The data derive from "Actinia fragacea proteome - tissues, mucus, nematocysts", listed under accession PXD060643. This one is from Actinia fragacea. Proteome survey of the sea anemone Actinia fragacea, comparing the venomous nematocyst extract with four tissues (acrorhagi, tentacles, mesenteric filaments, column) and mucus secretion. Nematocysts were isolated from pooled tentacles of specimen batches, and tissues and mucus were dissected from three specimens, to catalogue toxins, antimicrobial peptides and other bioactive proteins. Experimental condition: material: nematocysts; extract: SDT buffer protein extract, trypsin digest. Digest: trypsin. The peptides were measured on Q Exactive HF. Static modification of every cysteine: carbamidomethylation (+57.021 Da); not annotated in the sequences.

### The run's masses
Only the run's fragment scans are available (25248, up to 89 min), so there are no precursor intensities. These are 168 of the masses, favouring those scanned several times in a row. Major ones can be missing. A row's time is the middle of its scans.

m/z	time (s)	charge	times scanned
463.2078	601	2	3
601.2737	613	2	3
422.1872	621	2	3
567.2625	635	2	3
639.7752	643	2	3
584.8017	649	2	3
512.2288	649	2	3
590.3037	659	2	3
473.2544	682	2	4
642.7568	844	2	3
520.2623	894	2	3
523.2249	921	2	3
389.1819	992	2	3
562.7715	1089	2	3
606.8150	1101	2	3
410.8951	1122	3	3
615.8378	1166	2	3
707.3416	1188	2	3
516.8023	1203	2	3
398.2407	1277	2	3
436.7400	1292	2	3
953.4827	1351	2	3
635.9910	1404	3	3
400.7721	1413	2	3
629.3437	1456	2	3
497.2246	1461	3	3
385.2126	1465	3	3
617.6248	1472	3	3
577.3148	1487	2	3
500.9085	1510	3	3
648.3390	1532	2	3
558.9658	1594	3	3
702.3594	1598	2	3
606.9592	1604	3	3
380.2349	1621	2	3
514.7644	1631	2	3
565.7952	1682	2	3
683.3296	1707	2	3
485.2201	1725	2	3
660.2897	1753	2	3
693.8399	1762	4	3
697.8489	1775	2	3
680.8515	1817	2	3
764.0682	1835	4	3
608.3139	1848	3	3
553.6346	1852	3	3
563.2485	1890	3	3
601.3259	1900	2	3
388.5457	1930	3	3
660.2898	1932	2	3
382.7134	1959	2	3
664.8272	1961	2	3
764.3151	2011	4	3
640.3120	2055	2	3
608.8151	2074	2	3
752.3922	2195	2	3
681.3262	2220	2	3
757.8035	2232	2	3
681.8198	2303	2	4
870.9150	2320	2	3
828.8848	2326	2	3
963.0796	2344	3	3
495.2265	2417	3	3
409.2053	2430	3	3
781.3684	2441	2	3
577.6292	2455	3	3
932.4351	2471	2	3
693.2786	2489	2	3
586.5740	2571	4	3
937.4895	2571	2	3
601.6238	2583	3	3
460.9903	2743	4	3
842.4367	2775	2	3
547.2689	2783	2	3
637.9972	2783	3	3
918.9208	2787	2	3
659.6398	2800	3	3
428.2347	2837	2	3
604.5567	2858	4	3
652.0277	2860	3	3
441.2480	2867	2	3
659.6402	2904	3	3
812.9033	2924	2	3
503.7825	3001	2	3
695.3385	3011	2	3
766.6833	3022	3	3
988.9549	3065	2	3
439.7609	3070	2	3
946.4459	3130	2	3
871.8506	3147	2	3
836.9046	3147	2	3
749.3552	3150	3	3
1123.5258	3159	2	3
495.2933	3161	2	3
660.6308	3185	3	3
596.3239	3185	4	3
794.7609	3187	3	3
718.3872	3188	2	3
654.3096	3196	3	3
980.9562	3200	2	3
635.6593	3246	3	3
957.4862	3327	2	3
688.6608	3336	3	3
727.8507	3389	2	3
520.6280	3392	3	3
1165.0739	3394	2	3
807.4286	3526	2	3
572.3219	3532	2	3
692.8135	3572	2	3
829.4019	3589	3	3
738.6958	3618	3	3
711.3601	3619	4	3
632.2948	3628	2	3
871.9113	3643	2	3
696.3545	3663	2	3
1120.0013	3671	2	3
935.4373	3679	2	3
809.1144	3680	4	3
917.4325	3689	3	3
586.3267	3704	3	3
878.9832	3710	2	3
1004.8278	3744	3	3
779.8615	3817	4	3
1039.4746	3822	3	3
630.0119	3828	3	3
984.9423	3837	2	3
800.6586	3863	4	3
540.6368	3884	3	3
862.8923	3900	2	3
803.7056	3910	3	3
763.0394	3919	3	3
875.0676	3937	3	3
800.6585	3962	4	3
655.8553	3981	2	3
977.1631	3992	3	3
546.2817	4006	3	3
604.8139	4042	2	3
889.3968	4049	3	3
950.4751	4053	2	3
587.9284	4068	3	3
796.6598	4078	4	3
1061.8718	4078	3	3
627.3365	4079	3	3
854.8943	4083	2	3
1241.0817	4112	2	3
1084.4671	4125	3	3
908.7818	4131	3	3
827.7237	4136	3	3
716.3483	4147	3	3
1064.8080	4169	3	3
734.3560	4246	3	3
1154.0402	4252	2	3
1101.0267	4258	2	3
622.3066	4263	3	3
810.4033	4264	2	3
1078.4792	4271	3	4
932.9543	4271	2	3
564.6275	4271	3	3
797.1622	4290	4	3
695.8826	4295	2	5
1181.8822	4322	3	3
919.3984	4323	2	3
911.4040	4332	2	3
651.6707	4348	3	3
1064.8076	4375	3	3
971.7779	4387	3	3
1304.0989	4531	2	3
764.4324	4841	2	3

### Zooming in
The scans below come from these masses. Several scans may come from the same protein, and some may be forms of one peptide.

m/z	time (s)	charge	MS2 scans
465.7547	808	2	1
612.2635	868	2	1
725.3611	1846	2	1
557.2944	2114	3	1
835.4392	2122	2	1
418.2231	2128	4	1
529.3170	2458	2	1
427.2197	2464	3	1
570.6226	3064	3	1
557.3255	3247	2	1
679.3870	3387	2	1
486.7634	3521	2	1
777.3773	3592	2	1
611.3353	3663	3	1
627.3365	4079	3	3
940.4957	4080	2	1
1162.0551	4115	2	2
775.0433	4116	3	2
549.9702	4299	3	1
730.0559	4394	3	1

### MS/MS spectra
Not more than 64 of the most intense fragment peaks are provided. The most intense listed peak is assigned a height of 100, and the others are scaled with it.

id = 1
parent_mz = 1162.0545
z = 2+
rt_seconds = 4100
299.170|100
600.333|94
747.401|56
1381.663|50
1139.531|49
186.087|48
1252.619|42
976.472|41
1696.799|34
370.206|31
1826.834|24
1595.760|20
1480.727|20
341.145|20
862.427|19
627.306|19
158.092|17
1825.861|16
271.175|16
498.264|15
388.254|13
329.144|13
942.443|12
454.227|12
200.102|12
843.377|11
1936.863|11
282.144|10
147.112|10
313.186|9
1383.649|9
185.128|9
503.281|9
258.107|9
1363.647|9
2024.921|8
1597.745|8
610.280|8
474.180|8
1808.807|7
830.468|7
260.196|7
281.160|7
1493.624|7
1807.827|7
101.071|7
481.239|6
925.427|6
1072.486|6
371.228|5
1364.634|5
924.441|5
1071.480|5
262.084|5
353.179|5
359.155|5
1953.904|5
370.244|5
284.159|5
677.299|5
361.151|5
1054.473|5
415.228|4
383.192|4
First choice: NALAQETDVELYNDFPDQIK
Confidence: 99%
Protein: Ras-related protein Rab-7a (LOC116301417, A0A6P8IIF8, Actinia tenebrosa)
Ion assignments:
101.071	imm(Q)
147.112	y1
158.092	a2
185.128	int. AL
186.087	b2
200.102	int. AQ
258.107	int. QE
260.196	y2
271.175	a3
281.160	b3-H2O
282.144	b3-NH3
299.170	b3
313.186	int. LAQ
329.144	int. AQE
341.145	int. PDQ
353.179	b4-NH3
359.155	int. QET
370.206	b4
370.244	y3-H2O
371.228	y3-NH3
388.254	y3
454.227	int. PDQI
474.180	int. QETD
481.239	b5-NH3
498.264	b5
503.281	y4
600.333	y5
610.280	b6-NH3
627.306	b6
747.401	y6
843.377	b8
862.427	y7
924.441	b9-H2O
925.427	b9-NH3
942.443	b9
976.472	y8
1054.473	b10-NH3
1139.531	y9
1252.619	y10
1363.647	y11-H2O
1364.634	y11-NH3
1381.663	y11
1480.727	y12
1595.760	y13
1696.799	y14
1807.827	y15-H2O
1808.807	y15-NH3
1936.863	y16-NH3
1953.904	y16
2024.921	y17

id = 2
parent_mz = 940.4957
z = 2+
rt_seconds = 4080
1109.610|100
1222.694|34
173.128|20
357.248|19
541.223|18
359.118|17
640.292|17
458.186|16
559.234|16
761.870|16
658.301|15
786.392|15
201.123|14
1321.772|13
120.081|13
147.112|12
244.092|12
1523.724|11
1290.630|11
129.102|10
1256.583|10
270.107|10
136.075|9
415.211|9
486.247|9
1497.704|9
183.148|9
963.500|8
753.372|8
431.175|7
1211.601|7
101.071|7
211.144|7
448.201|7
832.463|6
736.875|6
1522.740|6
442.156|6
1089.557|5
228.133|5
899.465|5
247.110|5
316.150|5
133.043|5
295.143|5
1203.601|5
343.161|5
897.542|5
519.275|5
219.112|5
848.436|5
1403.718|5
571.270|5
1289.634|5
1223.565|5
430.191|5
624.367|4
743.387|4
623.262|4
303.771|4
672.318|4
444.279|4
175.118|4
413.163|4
First choice: TVDDQVLPLISNVAHMK
Confidence: 90%
Protein: Large ribosomal subunit protein eL6 (LOC116291922, A0A6P8HF32, Actinia tenebrosa)
Ion assignments:
101.071	imm(Q)
129.102	y1-H2O
147.112	y1
173.128	a2
183.148	int. LP-CO
201.123	b2
211.144	int. LP
228.133	int. QV
244.092	int. DQ
316.150	b3
343.161	int. DQV
359.118	int. DDQ
413.163	b4-H2O
415.211	y3
431.175	b4
458.186	int. VDDQ
486.247	y4
541.223	b5-H2O
559.234	b5
624.367	int. PLISNV
640.292	b6-H2O
658.301	b6
753.372	b7-H2O
786.392	y7
1109.610	y10
1222.694	y11
1321.772	y12

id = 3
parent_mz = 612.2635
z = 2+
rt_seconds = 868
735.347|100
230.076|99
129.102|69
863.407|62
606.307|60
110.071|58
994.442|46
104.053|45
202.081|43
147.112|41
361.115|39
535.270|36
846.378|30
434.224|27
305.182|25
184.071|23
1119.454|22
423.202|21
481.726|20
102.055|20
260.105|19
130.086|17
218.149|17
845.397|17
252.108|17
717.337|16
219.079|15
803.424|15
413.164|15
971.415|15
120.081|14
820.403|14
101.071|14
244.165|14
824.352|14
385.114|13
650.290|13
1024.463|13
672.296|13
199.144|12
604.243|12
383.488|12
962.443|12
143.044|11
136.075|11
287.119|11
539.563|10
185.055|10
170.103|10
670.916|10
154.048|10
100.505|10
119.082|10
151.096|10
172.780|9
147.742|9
First choice: NDMQEATESAK
Confidence: 99%
Protein: Vacuolar protein sorting-associated protein 18 homolog (LOC116287645, A0A6P8H1B0, Actinia tenebrosa)
Ion assignments:
101.071	imm(Q)
102.055	imm(E)
104.053	imm(M)
129.102	y1-H2O
130.086	y1-NH3
147.112	y1
202.081	a2
218.149	y2
230.076	b2
260.105	int. MQ
305.182	y3
361.115	b3
423.202	y8-H2O++
434.224	y4
535.270	y5
606.307	y6
717.337	y7-H2O
735.347	y7
845.397	y8-H2O
846.378	y8-NH3
863.407	y8
994.442	y9

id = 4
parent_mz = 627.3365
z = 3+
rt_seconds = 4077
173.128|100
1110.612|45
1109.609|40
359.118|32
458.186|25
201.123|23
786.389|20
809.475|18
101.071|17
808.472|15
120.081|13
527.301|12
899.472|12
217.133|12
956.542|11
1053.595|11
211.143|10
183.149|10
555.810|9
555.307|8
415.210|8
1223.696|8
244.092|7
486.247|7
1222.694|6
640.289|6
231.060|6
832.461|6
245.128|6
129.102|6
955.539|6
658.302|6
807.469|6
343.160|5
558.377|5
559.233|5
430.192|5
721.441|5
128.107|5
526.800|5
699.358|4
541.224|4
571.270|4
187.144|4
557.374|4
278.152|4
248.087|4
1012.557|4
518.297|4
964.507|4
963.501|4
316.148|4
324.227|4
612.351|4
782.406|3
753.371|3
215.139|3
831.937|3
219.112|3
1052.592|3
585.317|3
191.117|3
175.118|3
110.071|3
The same neutral mass as scan 2, at another charge and at about the same time. Shared peaks include that scan's b3, b5, b6, y3, y4, y7, y10 and y11.
First choice: TVDDQVLPLISNVAHMK
Confidence: 99%
Protein: Large ribosomal subunit protein eL6 (LOC116291922, A0A6P8HF32, Actinia tenebrosa)
Ion assignments:
101.071	imm(Q)
110.071	imm(H)
129.102	y1-H2O
173.128	a2
183.149	int. LP-CO
201.123	b2
211.143	int. LP
231.060	int. DD
244.092	int. DQ
278.152	y2
316.148	b3
324.227	int. LPL
343.160	int. DQV
359.118	int. DDQ
415.210	y3
458.186	int. VDDQ
486.247	y4
541.224	b5-H2O
555.307	y10++
555.810	y10++ iso1
559.233	b5
585.317	y5
640.289	b6-H2O
658.302	b6
699.358	y6
753.371	b7-H2O
786.389	y7
899.472	y8
1012.557	y9
1109.609	y10
1110.612	y10 iso1
1222.694	y11
1223.696	y11 iso1

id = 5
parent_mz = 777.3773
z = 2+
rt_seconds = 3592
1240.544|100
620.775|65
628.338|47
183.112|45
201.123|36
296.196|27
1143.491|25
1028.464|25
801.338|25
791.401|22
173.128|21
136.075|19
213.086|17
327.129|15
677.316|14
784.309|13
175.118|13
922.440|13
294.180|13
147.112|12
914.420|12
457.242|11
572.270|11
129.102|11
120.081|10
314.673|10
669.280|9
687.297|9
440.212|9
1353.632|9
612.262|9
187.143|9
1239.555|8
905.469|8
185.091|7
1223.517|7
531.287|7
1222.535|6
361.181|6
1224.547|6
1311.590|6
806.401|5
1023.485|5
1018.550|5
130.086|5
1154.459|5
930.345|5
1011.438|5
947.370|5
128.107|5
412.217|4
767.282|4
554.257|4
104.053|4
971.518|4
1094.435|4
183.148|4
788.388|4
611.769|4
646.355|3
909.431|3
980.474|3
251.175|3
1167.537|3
First choice: VTLPDNLNDDYFK
Confidence: 99%
Protein: Large ribosomal subunit protein eL6 (LOC116291922, A0A6P8HF32, Actinia tenebrosa)
Ion assignments:
120.081	imm(F)
129.102	y1-H2O
130.086	y1-NH3
136.075	imm(Y)
147.112	y1
173.128	a2
183.112	b2-H2O
185.091	int. PD-CO
201.123	b2
213.086	int. PD
294.180	y2
296.196	b3-H2O
327.129	int. PDN
440.212	y3-NH3
457.242	y3
554.257	y4-H2O
572.270	y4
611.769	y10-H2O++
612.262	y10-NH3++
620.775	y10++
669.280	y5-H2O
677.316	y11++
687.297	y5
784.309	y6-NH3
801.338	y6
914.420	y7
1011.438	y8-NH3
1028.464	y8
1143.491	y9
1222.535	y10-H2O
1223.517	y10-NH3
1240.544	y10
1353.632	y11
Likely interfering peptide: KDLYANTVLSGGSTMYPGIADR [z=3] - y1 175.118, y3 361.181, y5 531.287, y6 628.338, y7 791.401, b7 806.401, b8 905.469, y8 922.440, b9 1018.550, y9 1023.485, y11 1167.537, y13 1311.590

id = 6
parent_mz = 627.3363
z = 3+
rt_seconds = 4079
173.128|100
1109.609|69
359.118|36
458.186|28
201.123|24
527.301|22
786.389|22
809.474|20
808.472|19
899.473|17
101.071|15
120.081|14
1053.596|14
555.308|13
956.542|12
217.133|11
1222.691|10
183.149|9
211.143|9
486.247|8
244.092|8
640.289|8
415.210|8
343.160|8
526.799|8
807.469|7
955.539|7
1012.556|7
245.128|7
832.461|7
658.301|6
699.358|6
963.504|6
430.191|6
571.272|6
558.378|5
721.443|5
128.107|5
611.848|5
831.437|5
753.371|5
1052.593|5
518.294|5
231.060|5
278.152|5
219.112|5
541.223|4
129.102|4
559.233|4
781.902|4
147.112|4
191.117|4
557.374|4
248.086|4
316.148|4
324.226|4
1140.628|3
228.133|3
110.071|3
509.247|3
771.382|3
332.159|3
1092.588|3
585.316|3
Same precursor as scan 4 and at about the same time. Recurring here: that scan's y5, y6, y7, y8, y9, y10, y10++ and y11.
First choice: TVDDQVLPLISNVAHMK
Confidence: 99%
Protein: Large ribosomal subunit protein eL6 (LOC116291922, A0A6P8HF32, Actinia tenebrosa)
Ion assignments:
101.071	imm(Q)
110.071	imm(H)
129.102	y1-H2O
147.112	y1
173.128	a2
183.149	int. LP-CO
201.123	b2
211.143	int. LP
228.133	int. QV
231.060	int. DD
244.092	int. DQ
278.152	y2
316.148	b3
324.226	int. LPL
343.160	int. DQV
359.118	int. DDQ
415.210	y3
458.186	int. VDDQ
486.247	y4
541.223	b5-H2O
555.308	y10++
559.233	b5
585.316	y5
611.848	y11++
640.289	b6-H2O
658.301	b6
699.358	y6
753.371	b7-H2O
771.382	b7
786.389	y7
831.437	y15-H2O++
899.473	y8
963.504	b9-H2O
1012.556	y9
1092.588	y10-NH3
1109.609	y10
1222.691	y11

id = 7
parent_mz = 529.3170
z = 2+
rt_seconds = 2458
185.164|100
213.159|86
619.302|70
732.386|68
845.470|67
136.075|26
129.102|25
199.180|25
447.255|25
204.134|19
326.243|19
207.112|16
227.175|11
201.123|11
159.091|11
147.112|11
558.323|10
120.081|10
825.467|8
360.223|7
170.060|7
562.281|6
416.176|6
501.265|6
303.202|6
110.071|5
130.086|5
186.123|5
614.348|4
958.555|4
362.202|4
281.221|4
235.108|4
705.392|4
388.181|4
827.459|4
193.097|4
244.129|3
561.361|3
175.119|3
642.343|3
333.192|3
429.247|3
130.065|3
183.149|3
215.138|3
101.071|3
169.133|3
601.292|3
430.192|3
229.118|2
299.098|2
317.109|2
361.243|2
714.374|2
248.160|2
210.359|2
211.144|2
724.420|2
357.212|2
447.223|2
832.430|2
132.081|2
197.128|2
First choice: VIILGDSGVGK
Confidence: 95%
Protein: Ras-related protein Rab-7a (LOC116301417, A0A6P8IIF8, Actinia tenebrosa)
Ion assignments:
129.102	y1-H2O
130.086	y1-NH3
147.112	y1
185.164	a2
186.123	y2-H2O
199.180	int. II-CO
204.134	y2
213.159	b2
227.175	int. II
244.129	int. SGV
303.202	y3
317.109	int. GDSG
326.243	b3
360.223	y4
429.247	y5-H2O
447.255	y5
562.281	y6
601.292	y7-H2O
619.302	y7
714.374	y8-H2O
732.386	y8
827.459	y9-H2O
845.470	y9
958.555	y10

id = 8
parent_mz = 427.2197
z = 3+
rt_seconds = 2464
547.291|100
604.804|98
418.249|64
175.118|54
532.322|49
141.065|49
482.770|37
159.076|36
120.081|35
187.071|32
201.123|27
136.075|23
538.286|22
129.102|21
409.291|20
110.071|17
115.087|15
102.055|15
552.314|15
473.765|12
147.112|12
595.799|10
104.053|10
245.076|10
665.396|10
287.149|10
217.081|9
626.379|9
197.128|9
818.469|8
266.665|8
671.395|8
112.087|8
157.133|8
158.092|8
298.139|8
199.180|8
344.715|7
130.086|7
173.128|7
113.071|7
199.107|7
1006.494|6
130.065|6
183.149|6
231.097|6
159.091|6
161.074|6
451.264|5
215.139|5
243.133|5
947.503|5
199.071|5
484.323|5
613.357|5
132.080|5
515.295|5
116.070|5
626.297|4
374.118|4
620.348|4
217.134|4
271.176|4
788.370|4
First choice: ADEEFRPFIR
Confidence: 99%
Protein: Protein RER1 (LOC116302658, A0A6P8IM43, Actinia tenebrosa)
Ion assignments:
102.055	imm(E)
112.087	imm(R-NH3)
120.081	imm(F)
158.092	y1-NH3
159.076	a2
175.118	y1
187.071	b2
217.081	int. DE-CO
245.076	int. DE
266.665	y4++
271.176	y2-NH3
344.715	y5++
374.118	int. DEE
418.249	y6++
473.765	y7-H2O++
482.770	y7++
515.295	y4-NH3
532.322	y4
538.286	y8-H2O++
547.291	y8++
595.799	y9-H2O++
604.804	y9++
671.395	y5-NH3
818.469	y6-NH3
947.503	y7-NH3

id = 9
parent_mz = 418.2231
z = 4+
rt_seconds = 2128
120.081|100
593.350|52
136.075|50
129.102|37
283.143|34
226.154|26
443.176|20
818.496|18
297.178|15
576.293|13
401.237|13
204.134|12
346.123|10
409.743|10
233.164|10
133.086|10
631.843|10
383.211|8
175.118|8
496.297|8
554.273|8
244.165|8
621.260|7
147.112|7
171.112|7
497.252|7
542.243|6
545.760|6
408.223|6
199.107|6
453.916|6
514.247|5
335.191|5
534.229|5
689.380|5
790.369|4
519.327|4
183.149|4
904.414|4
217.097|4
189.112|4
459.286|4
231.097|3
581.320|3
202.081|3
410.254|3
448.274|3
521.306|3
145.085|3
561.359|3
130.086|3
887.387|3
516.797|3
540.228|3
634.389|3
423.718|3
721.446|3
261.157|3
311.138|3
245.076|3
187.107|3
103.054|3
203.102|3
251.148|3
First choice: FYPTEDVPKPLAHR
Confidence: 99%
Protein: Large ribosomal subunit protein eL6 (LOC116291922, A0A6P8HF32, Actinia tenebrosa)
Ion assignments:
120.081	imm(F)
136.075	imm(Y)
171.112	int. PT-CO
175.118	y1
199.107	int. PT
203.102	int. TE-CO
226.154	int. PK
231.097	int. TE
245.076	int. ED
283.143	a2
297.178	y5++
311.138	b2
346.123	int. TED
383.211	y3
401.237	y7-NH3++
443.176	int. PTED
453.916	y12+++
459.286	y8++
496.297	y4
516.797	y9++
542.243	int. PTEDV
581.320	y10++
593.350	y5
631.843	y11++
721.446	y6
818.496	y7

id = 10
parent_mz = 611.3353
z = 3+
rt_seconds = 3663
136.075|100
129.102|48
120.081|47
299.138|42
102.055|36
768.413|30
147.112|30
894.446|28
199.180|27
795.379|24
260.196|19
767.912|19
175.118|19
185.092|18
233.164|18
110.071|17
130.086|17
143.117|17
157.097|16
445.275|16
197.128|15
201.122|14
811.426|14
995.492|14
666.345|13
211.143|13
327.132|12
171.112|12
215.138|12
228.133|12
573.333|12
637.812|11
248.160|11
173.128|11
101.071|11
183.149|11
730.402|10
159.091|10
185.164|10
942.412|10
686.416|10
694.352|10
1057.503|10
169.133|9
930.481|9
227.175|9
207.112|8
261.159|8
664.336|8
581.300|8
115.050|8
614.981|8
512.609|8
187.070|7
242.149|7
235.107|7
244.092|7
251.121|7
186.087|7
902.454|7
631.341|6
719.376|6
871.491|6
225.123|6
First choice: LPSPSELHQIVENQLK
Confidence: 90%
Protein: Thioredoxin reductase-like selenoprotein T1b (LOC116295331, A0A6P8I295, Actinia tenebrosa)
Ion assignments:
101.071	imm(Q)
102.055	imm(E)
110.071	imm(H)
129.102	y1-H2O
130.086	y1-NH3
147.112	y1
183.149	a2
211.143	b2
260.196	y2
631.341	y5
730.402	y6
767.912	y13++
768.413	y13++ iso1
811.426	y14++
Likely interfering peptide: YYVMNDIFR [z=2] - y1 175.118, b2 327.132, y5 664.336, y6 795.379, y7 894.446, y8 1057.503

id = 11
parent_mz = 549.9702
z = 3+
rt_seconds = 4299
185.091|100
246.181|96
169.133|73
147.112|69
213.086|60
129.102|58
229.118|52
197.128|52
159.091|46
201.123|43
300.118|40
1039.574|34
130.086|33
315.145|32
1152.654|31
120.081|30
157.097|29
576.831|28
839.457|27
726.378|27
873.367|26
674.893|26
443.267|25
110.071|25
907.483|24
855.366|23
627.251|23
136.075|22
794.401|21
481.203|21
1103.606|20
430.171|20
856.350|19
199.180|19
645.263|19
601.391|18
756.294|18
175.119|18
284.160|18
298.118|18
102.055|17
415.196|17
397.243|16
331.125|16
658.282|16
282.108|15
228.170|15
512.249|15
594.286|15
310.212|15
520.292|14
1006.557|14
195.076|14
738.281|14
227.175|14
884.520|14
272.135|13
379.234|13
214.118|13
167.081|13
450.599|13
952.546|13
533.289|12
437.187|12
First choice: DPSPVLSILHEVDVK
Confidence: 99%
Protein: protein-tyrosine-phosphatase (LOC116294928, A0A6P8HSR6, Actinia tenebrosa)
Ion assignments:
102.055	imm(E)
110.071	imm(H)
129.102	y1-H2O
130.086	y1-NH3
147.112	y1
185.091	a2
195.076	b2-H2O
213.086	b2
228.170	y2-H2O
246.181	y2
282.108	b3-H2O
284.160	int. SPV
300.118	b3
310.212	int. PVL
397.243	int. SPVL
481.203	int. HEVD
520.292	y9++
576.831	y10++
674.893	y12++
726.378	y6
839.457	y7
952.546	y8
1039.574	y9
1152.654	y10

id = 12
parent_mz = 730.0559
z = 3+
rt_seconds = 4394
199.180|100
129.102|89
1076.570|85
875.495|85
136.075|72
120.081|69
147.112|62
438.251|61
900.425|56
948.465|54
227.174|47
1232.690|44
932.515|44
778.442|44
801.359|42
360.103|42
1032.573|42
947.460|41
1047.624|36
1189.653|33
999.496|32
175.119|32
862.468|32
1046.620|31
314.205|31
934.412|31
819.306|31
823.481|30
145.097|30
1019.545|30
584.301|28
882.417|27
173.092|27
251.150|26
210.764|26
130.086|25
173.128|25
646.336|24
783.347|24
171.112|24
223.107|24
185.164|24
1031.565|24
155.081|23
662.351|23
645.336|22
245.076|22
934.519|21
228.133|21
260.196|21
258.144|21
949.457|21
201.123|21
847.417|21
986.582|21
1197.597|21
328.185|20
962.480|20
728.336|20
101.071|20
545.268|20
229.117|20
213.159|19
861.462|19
First choice: not identified

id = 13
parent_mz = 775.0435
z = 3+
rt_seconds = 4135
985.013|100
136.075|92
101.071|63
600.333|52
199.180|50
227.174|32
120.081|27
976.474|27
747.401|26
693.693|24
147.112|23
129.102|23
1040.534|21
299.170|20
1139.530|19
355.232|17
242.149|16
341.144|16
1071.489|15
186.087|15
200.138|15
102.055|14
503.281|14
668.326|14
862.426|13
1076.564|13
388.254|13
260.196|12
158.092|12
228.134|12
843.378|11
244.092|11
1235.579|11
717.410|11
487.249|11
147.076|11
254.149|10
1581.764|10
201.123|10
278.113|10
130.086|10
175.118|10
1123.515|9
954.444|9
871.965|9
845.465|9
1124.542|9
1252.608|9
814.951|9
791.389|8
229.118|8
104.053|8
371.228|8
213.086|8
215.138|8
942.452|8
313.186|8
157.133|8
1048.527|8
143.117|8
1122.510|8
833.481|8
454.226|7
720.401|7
Same neutral mass as scan 1, in a different charge state. Shared peaks include scan 1's y3, y4, y5, y6, y7, y8, y9 and y10.
First choice: NALAQETDVELYNDFPDQIK
Confidence: 99%
Protein: Ras-related protein Rab-7a (LOC116301417, A0A6P8IIF8, Actinia tenebrosa)
Ion assignments:
101.071	imm(Q)
102.055	imm(E)
120.081	imm(F)
129.102	y1-H2O
130.086	y1-NH3
136.075	imm(Y)
147.112	y1
158.092	a2
186.087	b2
260.196	y2
299.170	b3
313.186	int. LAQ
341.144	int. PDQ
371.228	y3-NH3
388.254	y3
454.226	int. PDQI
503.281	y4
600.333	y5
747.401	y6
843.378	b8
862.426	y7
942.452	b9
976.474	y8
1071.489	b10
1122.510	y9-NH3
1123.515	y9-NH3 iso1
1139.530	y9
1235.579	y10-NH3
1252.608	y10

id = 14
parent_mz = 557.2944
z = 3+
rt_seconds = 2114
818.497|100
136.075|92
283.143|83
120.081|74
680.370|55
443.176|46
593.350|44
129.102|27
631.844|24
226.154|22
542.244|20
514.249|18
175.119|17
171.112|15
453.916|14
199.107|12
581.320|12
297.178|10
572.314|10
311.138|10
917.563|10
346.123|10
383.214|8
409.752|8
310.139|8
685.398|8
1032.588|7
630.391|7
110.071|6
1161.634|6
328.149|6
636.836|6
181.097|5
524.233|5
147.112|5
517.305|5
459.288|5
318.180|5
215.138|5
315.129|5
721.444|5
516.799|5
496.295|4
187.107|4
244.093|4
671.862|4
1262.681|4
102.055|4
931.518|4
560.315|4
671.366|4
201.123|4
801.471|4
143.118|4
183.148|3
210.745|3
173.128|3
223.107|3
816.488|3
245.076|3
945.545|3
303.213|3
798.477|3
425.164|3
Same neutral mass as scan 9, in a different charge state and at about the same time. Recurring here: that scan's y5++, y6, y7, y8++, y9++, y10++, y11++ and y12+++.
First choice: FYPTEDVPKPLAHR
Confidence: 99%
Protein: Large ribosomal subunit protein eL6 (LOC116291922, A0A6P8HF32, Actinia tenebrosa)
Ion assignments:
102.055	imm(E)
110.071	imm(H)
120.081	imm(F)
136.075	imm(Y)
171.112	int. PT-CO
175.119	y1
181.097	int. PT-H2O
199.107	int. PT
226.154	int. PK
245.076	int. ED
283.143	a2
297.178	y5++
310.139	int. PTE-H2O
311.138	b2
328.149	int. PTE
346.123	int. TED
383.214	y3
409.752	y7++
443.176	int. PTED
453.916	y12+++
459.288	y8++
496.295	y4
516.799	y9++
517.305	y9++ iso1
542.244	int. PTEDV
572.314	y10-H2O++
581.320	y10++
593.350	y5
631.844	y11++
671.366	y12-H2O++
671.862	y12-NH3++
680.370	y12++
721.444	y6
801.471	y7-NH3
818.497	y7
917.563	y8
1032.588	y9
1161.634	y10
1262.681	y11

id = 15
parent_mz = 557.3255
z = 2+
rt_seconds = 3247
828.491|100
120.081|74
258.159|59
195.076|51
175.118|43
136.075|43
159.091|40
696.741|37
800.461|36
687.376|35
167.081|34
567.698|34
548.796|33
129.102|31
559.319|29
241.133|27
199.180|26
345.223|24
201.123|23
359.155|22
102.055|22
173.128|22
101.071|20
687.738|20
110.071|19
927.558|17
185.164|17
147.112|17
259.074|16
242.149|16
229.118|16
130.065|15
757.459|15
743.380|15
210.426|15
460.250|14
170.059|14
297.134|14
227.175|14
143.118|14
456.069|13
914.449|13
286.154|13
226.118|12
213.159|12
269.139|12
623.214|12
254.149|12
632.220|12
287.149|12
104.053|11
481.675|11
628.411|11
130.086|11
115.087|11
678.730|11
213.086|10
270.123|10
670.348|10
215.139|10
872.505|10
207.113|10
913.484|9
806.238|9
First choice: WVAEQLVIR
Confidence: 99%
Protein: Fatty acid synthase (LOC116293639, A0A6P8HWC5, Actinia tenebrosa)
Ion assignments:
101.071	imm(Q)
102.055	imm(E)
159.091	imm(W)
175.118	y1
258.159	a2
286.154	b2
628.411	y5
757.459	y6
828.491	y7
927.558	y8

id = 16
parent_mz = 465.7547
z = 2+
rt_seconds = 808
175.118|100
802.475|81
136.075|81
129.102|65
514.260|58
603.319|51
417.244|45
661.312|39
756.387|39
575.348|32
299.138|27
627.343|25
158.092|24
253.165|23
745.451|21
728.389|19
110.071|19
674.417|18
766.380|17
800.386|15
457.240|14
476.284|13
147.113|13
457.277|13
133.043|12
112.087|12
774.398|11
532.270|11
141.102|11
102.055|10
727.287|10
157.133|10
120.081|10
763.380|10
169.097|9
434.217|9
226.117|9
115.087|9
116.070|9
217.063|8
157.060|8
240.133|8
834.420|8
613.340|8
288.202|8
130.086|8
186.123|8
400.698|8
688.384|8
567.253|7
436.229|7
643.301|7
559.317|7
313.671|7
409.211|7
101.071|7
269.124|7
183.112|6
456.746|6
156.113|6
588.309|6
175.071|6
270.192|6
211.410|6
First choice: LREDLER
Confidence: 90%
Ion assignments:
102.055	imm(E)
112.087	imm(R-NH3)
158.092	y1-NH3
175.118	y1
253.165	b2-NH3
270.192	b2
400.698	y6-NH3++
409.211	y6++
417.244	y3
456.746	p-H2O++
457.240	p-NH3++
514.260	b4
532.270	y4
627.343	b5
643.301	y5-H2O
661.312	y5
728.389	a6
756.387	b6
800.386	y6-NH3

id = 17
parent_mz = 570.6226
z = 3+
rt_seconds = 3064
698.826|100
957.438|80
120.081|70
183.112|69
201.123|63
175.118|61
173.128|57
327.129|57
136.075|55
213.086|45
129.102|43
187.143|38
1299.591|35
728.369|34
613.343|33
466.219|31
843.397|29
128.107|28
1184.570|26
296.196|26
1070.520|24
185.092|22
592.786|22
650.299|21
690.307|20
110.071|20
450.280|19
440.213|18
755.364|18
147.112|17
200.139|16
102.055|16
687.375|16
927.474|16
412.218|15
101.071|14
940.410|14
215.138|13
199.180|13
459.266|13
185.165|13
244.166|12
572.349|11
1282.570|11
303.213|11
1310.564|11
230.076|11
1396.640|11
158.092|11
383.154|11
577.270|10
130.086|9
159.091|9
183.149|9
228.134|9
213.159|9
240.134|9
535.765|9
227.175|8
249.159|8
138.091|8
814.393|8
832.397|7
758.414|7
Relative to scan 5, this peptide measures about 156.11 Da heavier. Shared peaks include that scan's b2. Moved by the same mass: scan 5's y1 to 303.213 (y2 here), y2 to 450.280 (y3 here), y3 to 613.343 (y4 here), y4 to 728.369 (y5 here), y5 to 843.397 (y6 here).
First choice: VTLPDNLNDDYFKR
Confidence: 99%
Protein: Large ribosomal subunit protein eL6 (LOC116291922, A0A6P8HF32, Actinia tenebrosa)
Ion assignments:
120.081	imm(F)
136.075	imm(Y)
158.092	y1-NH3
173.128	a2
175.118	y1
183.112	b2-H2O
185.092	int. PD-CO
187.143	int. TL-CO
200.139	int. NL-CO
201.123	b2
213.086	int. PD
215.138	int. TL
228.134	int. NL
230.076	int. DN
296.196	b3-H2O
303.213	y2
327.129	int. PDN
440.213	int. LPDN
450.280	y3
466.219	y11+++
535.765	y8++
592.786	y9++
613.343	y4
650.299	y10++
690.307	y11-NH3++
698.826	y11++
728.369	y5
755.364	y12++
843.397	y6
940.410	y7-NH3
957.438	y7
1070.520	y8
1184.570	y9
1282.570	y10-NH3
1299.591	y10
1396.640	y11

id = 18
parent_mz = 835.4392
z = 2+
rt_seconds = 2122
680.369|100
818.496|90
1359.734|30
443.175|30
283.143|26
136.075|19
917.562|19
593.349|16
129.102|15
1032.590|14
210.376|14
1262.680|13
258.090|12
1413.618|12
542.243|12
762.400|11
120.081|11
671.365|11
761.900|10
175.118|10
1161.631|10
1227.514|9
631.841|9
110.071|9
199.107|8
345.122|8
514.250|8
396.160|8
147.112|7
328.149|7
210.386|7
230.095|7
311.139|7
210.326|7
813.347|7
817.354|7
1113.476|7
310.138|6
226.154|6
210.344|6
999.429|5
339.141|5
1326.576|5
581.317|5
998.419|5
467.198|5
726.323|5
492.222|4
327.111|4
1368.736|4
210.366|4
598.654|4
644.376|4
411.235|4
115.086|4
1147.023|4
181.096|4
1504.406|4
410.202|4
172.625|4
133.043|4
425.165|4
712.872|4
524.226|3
Same neutral mass as scan 9, in a different charge state and at about the same time. Recurring here: that scan's b2, y1, y5, y7, y10++ and y11++.
First choice: FYPTEDVPKPLAHR
Confidence: 99%
Protein: Large ribosomal subunit protein eL6 (LOC116291922, A0A6P8HF32, Actinia tenebrosa)
Ion assignments:
110.071	imm(H)
120.081	imm(F)
136.075	imm(Y)
175.118	y1
181.096	int. PT-H2O
199.107	int. PT
226.154	int. PK
283.143	a2
310.138	int. PTE-H2O
311.139	b2
328.149	int. PTE
443.175	int. PTED
542.243	int. PTEDV
581.317	y10++
593.349	y5
631.841	y11++
671.365	y12-H2O++
680.369	y12++
761.900	y13++
762.400	y13++ iso1
818.496	y7
917.562	y8
1032.590	y9
1161.631	y10
1262.680	y11
1359.734	y12

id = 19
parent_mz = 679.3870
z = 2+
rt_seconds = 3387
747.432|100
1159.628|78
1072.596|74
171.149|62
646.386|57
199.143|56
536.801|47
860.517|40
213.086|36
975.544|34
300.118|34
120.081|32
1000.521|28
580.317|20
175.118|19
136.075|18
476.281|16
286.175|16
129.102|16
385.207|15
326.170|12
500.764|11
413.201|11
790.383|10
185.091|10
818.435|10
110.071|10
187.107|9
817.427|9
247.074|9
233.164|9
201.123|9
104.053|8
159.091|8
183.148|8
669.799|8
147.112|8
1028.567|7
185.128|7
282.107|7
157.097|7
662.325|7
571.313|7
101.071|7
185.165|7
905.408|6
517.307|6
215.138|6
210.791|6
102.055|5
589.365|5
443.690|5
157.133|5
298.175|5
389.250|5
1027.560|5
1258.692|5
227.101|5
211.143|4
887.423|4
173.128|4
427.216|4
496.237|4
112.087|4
First choice: VVSPDITGLSLTR
Confidence: 99%
Protein: Mothers against decapentaplegic homolog (LOC116298459, A0A6P8I2P2, Actinia tenebrosa)
Ion assignments:
112.087	imm(R-NH3)
157.097	int. SP-CO
171.149	a2
173.128	int. LS-CO
175.118	y1
185.091	int. SP
187.107	int. VS
199.143	b2
201.123	int. LS
213.086	int. PD
215.138	int. IT
282.107	int. SPD-H2O
286.175	b3
300.118	int. SPD
326.170	int. PDI
389.250	y3
413.201	int. SPDI
427.216	int. PDIT
476.281	y4
536.801	y10++
571.313	y11-H2O++
580.317	y11++
589.365	y5
646.386	y6
747.432	y7
860.517	y8
975.544	y9
1072.596	y10
1159.628	y11
1258.692	y12

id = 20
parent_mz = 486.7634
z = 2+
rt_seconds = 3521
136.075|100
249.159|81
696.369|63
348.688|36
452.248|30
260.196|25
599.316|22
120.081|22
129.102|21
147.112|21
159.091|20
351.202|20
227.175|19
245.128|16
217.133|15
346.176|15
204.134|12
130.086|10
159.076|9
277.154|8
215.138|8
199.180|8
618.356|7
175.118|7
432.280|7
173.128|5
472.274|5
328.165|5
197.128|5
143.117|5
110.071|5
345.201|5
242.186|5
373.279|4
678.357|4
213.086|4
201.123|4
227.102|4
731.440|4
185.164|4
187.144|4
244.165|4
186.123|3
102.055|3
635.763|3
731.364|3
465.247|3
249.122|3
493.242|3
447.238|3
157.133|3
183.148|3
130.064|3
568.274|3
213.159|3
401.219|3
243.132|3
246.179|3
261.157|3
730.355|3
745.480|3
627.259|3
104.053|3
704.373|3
First choice: YLPFTFGK
Confidence: 99%
Protein: Protein RER1 (LOC116302658, A0A6P8IM43, Actinia tenebrosa)
Ion assignments:
120.081	imm(F)
129.102	y1-H2O
130.086	y1-NH3
136.075	imm(Y)
147.112	y1
186.123	y2-H2O
204.134	y2
217.133	int. PF-CO
245.128	int. PF
249.122	int. FT
249.159	a2
277.154	b2
328.165	int. PFT-H2O
346.176	int. PFT
348.688	y6++
351.202	y3
452.248	y4
493.242	int. PFTF
599.316	y5
678.357	y6-H2O
696.369	y6

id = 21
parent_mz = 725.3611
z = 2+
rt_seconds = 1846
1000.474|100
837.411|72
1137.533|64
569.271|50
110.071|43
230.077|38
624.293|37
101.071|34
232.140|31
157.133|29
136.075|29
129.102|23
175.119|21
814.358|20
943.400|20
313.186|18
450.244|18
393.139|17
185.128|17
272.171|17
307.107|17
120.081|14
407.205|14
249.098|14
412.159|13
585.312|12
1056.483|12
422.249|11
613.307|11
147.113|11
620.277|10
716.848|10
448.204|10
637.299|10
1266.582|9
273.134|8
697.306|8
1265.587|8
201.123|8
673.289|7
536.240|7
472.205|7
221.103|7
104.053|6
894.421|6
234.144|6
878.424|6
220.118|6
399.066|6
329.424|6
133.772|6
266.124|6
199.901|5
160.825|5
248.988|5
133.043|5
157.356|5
First choice: AIQHYISTEMTR
Confidence: 99%
Protein: protein-tyrosine-phosphatase (LOC116294928, A0A6P8HSR6, Actinia tenebrosa)
Ion assignments:
101.071	imm(Q)
104.053	imm(M)
110.071	imm(H)
136.075	imm(Y)
157.133	a2
175.119	y1
185.128	b2
201.123	int. IS
266.124	int. QH
313.186	b3
407.205	y3
422.249	a4
450.244	b4
569.271	y9++
585.312	a5
613.307	b5
624.293	y10-H2O++
637.299	y5
716.848	p-NH3++
837.411	y7
1000.474	y8
1137.533	y9
1265.587	y10
1266.582	y10 iso1

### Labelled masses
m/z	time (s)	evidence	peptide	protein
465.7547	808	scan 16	LREDLER	-
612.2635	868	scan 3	NDMQEATESAK	Vacuolar protein sorting-associated protein 18 homolog (A0A6P8H1B0)
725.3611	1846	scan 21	AIQHYISTEMTR	protein-tyrosine-phosphatase (A0A6P8HSR6)
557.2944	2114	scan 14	FYPTEDVPKPLAHR	Large ribosomal subunit protein eL6 (A0A6P8HF32)
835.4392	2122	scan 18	FYPTEDVPKPLAHR	Large ribosomal subunit protein eL6 (A0A6P8HF32)
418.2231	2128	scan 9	FYPTEDVPKPLAHR	Large ribosomal subunit protein eL6 (A0A6P8HF32)
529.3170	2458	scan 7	VIILGDSGVGK	Ras-related protein Rab-7a (A0A6P8IIF8)
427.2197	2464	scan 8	ADEEFRPFIR	Protein RER1 (A0A6P8IM43)
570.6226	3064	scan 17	VTLPDNLNDDYFKR	Large ribosomal subunit protein eL6 (A0A6P8HF32)
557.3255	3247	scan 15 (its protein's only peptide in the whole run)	WVAEQLVIR	Fatty acid synthase (A0A6P8HWC5) (rests on one peptide)
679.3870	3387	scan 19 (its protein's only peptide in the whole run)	VVSPDITGLSLTR	Mothers against decapentaplegic homolog (A0A6P8I2P2) (rests on one peptide)
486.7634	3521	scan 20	YLPFTFGK	Protein RER1 (A0A6P8IM43)
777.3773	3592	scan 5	VTLPDNLNDDYFK	Large ribosomal subunit protein eL6 (A0A6P8HF32)
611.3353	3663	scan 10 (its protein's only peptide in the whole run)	LPSPSELHQIVENQLK	Thioredoxin reductase-like selenoprotein T1b (A0A6P8I295) (rests on one peptide)
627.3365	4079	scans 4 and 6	TVDDQVLPLISNVAHMK	Large ribosomal subunit protein eL6 (A0A6P8HF32)
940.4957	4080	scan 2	TVDDQVLPLISNVAHMK	Large ribosomal subunit protein eL6 (A0A6P8HF32)
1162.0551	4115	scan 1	NALAQETDVELYNDFPDQIK	Ras-related protein Rab-7a (A0A6P8IIF8)
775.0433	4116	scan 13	NALAQETDVELYNDFPDQIK	Ras-related protein Rab-7a (A0A6P8IIF8)
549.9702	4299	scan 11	DPSPVLSILHEVDVK	protein-tyrosine-phosphatase (A0A6P8HSR6)
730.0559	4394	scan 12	unassigned	-

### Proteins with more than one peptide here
- Scans 1, 7 and 13: 2 peptides of Ras-related protein Rab-7a (LOC116301417, A0A6P8IIF8, Actinia tenebrosa). These scans cover residues 11-21 and 172-191 of its 205 residues.
- Scans 2, 4, 5, 6, 9, 14, 17 and 18: 4 peptides of Large ribosomal subunit protein eL6 (LOC116291922, A0A6P8HF32, Actinia tenebrosa). These scans cover residues 72-85, 159-172 and 203-219 of its 239 residues.
- Scans 8 and 20: 2 peptides of Protein RER1 (LOC116302658, A0A6P8IM43, Actinia tenebrosa). These scans cover residues 104-113 and 173-180 of its 201 residues.
- Scans 11 and 21: 2 peptides of protein-tyrosine-phosphatase (LOC116294928, A0A6P8HSR6, Actinia tenebrosa). These scans cover residues 414-428 and 500-511 of its 560 residues.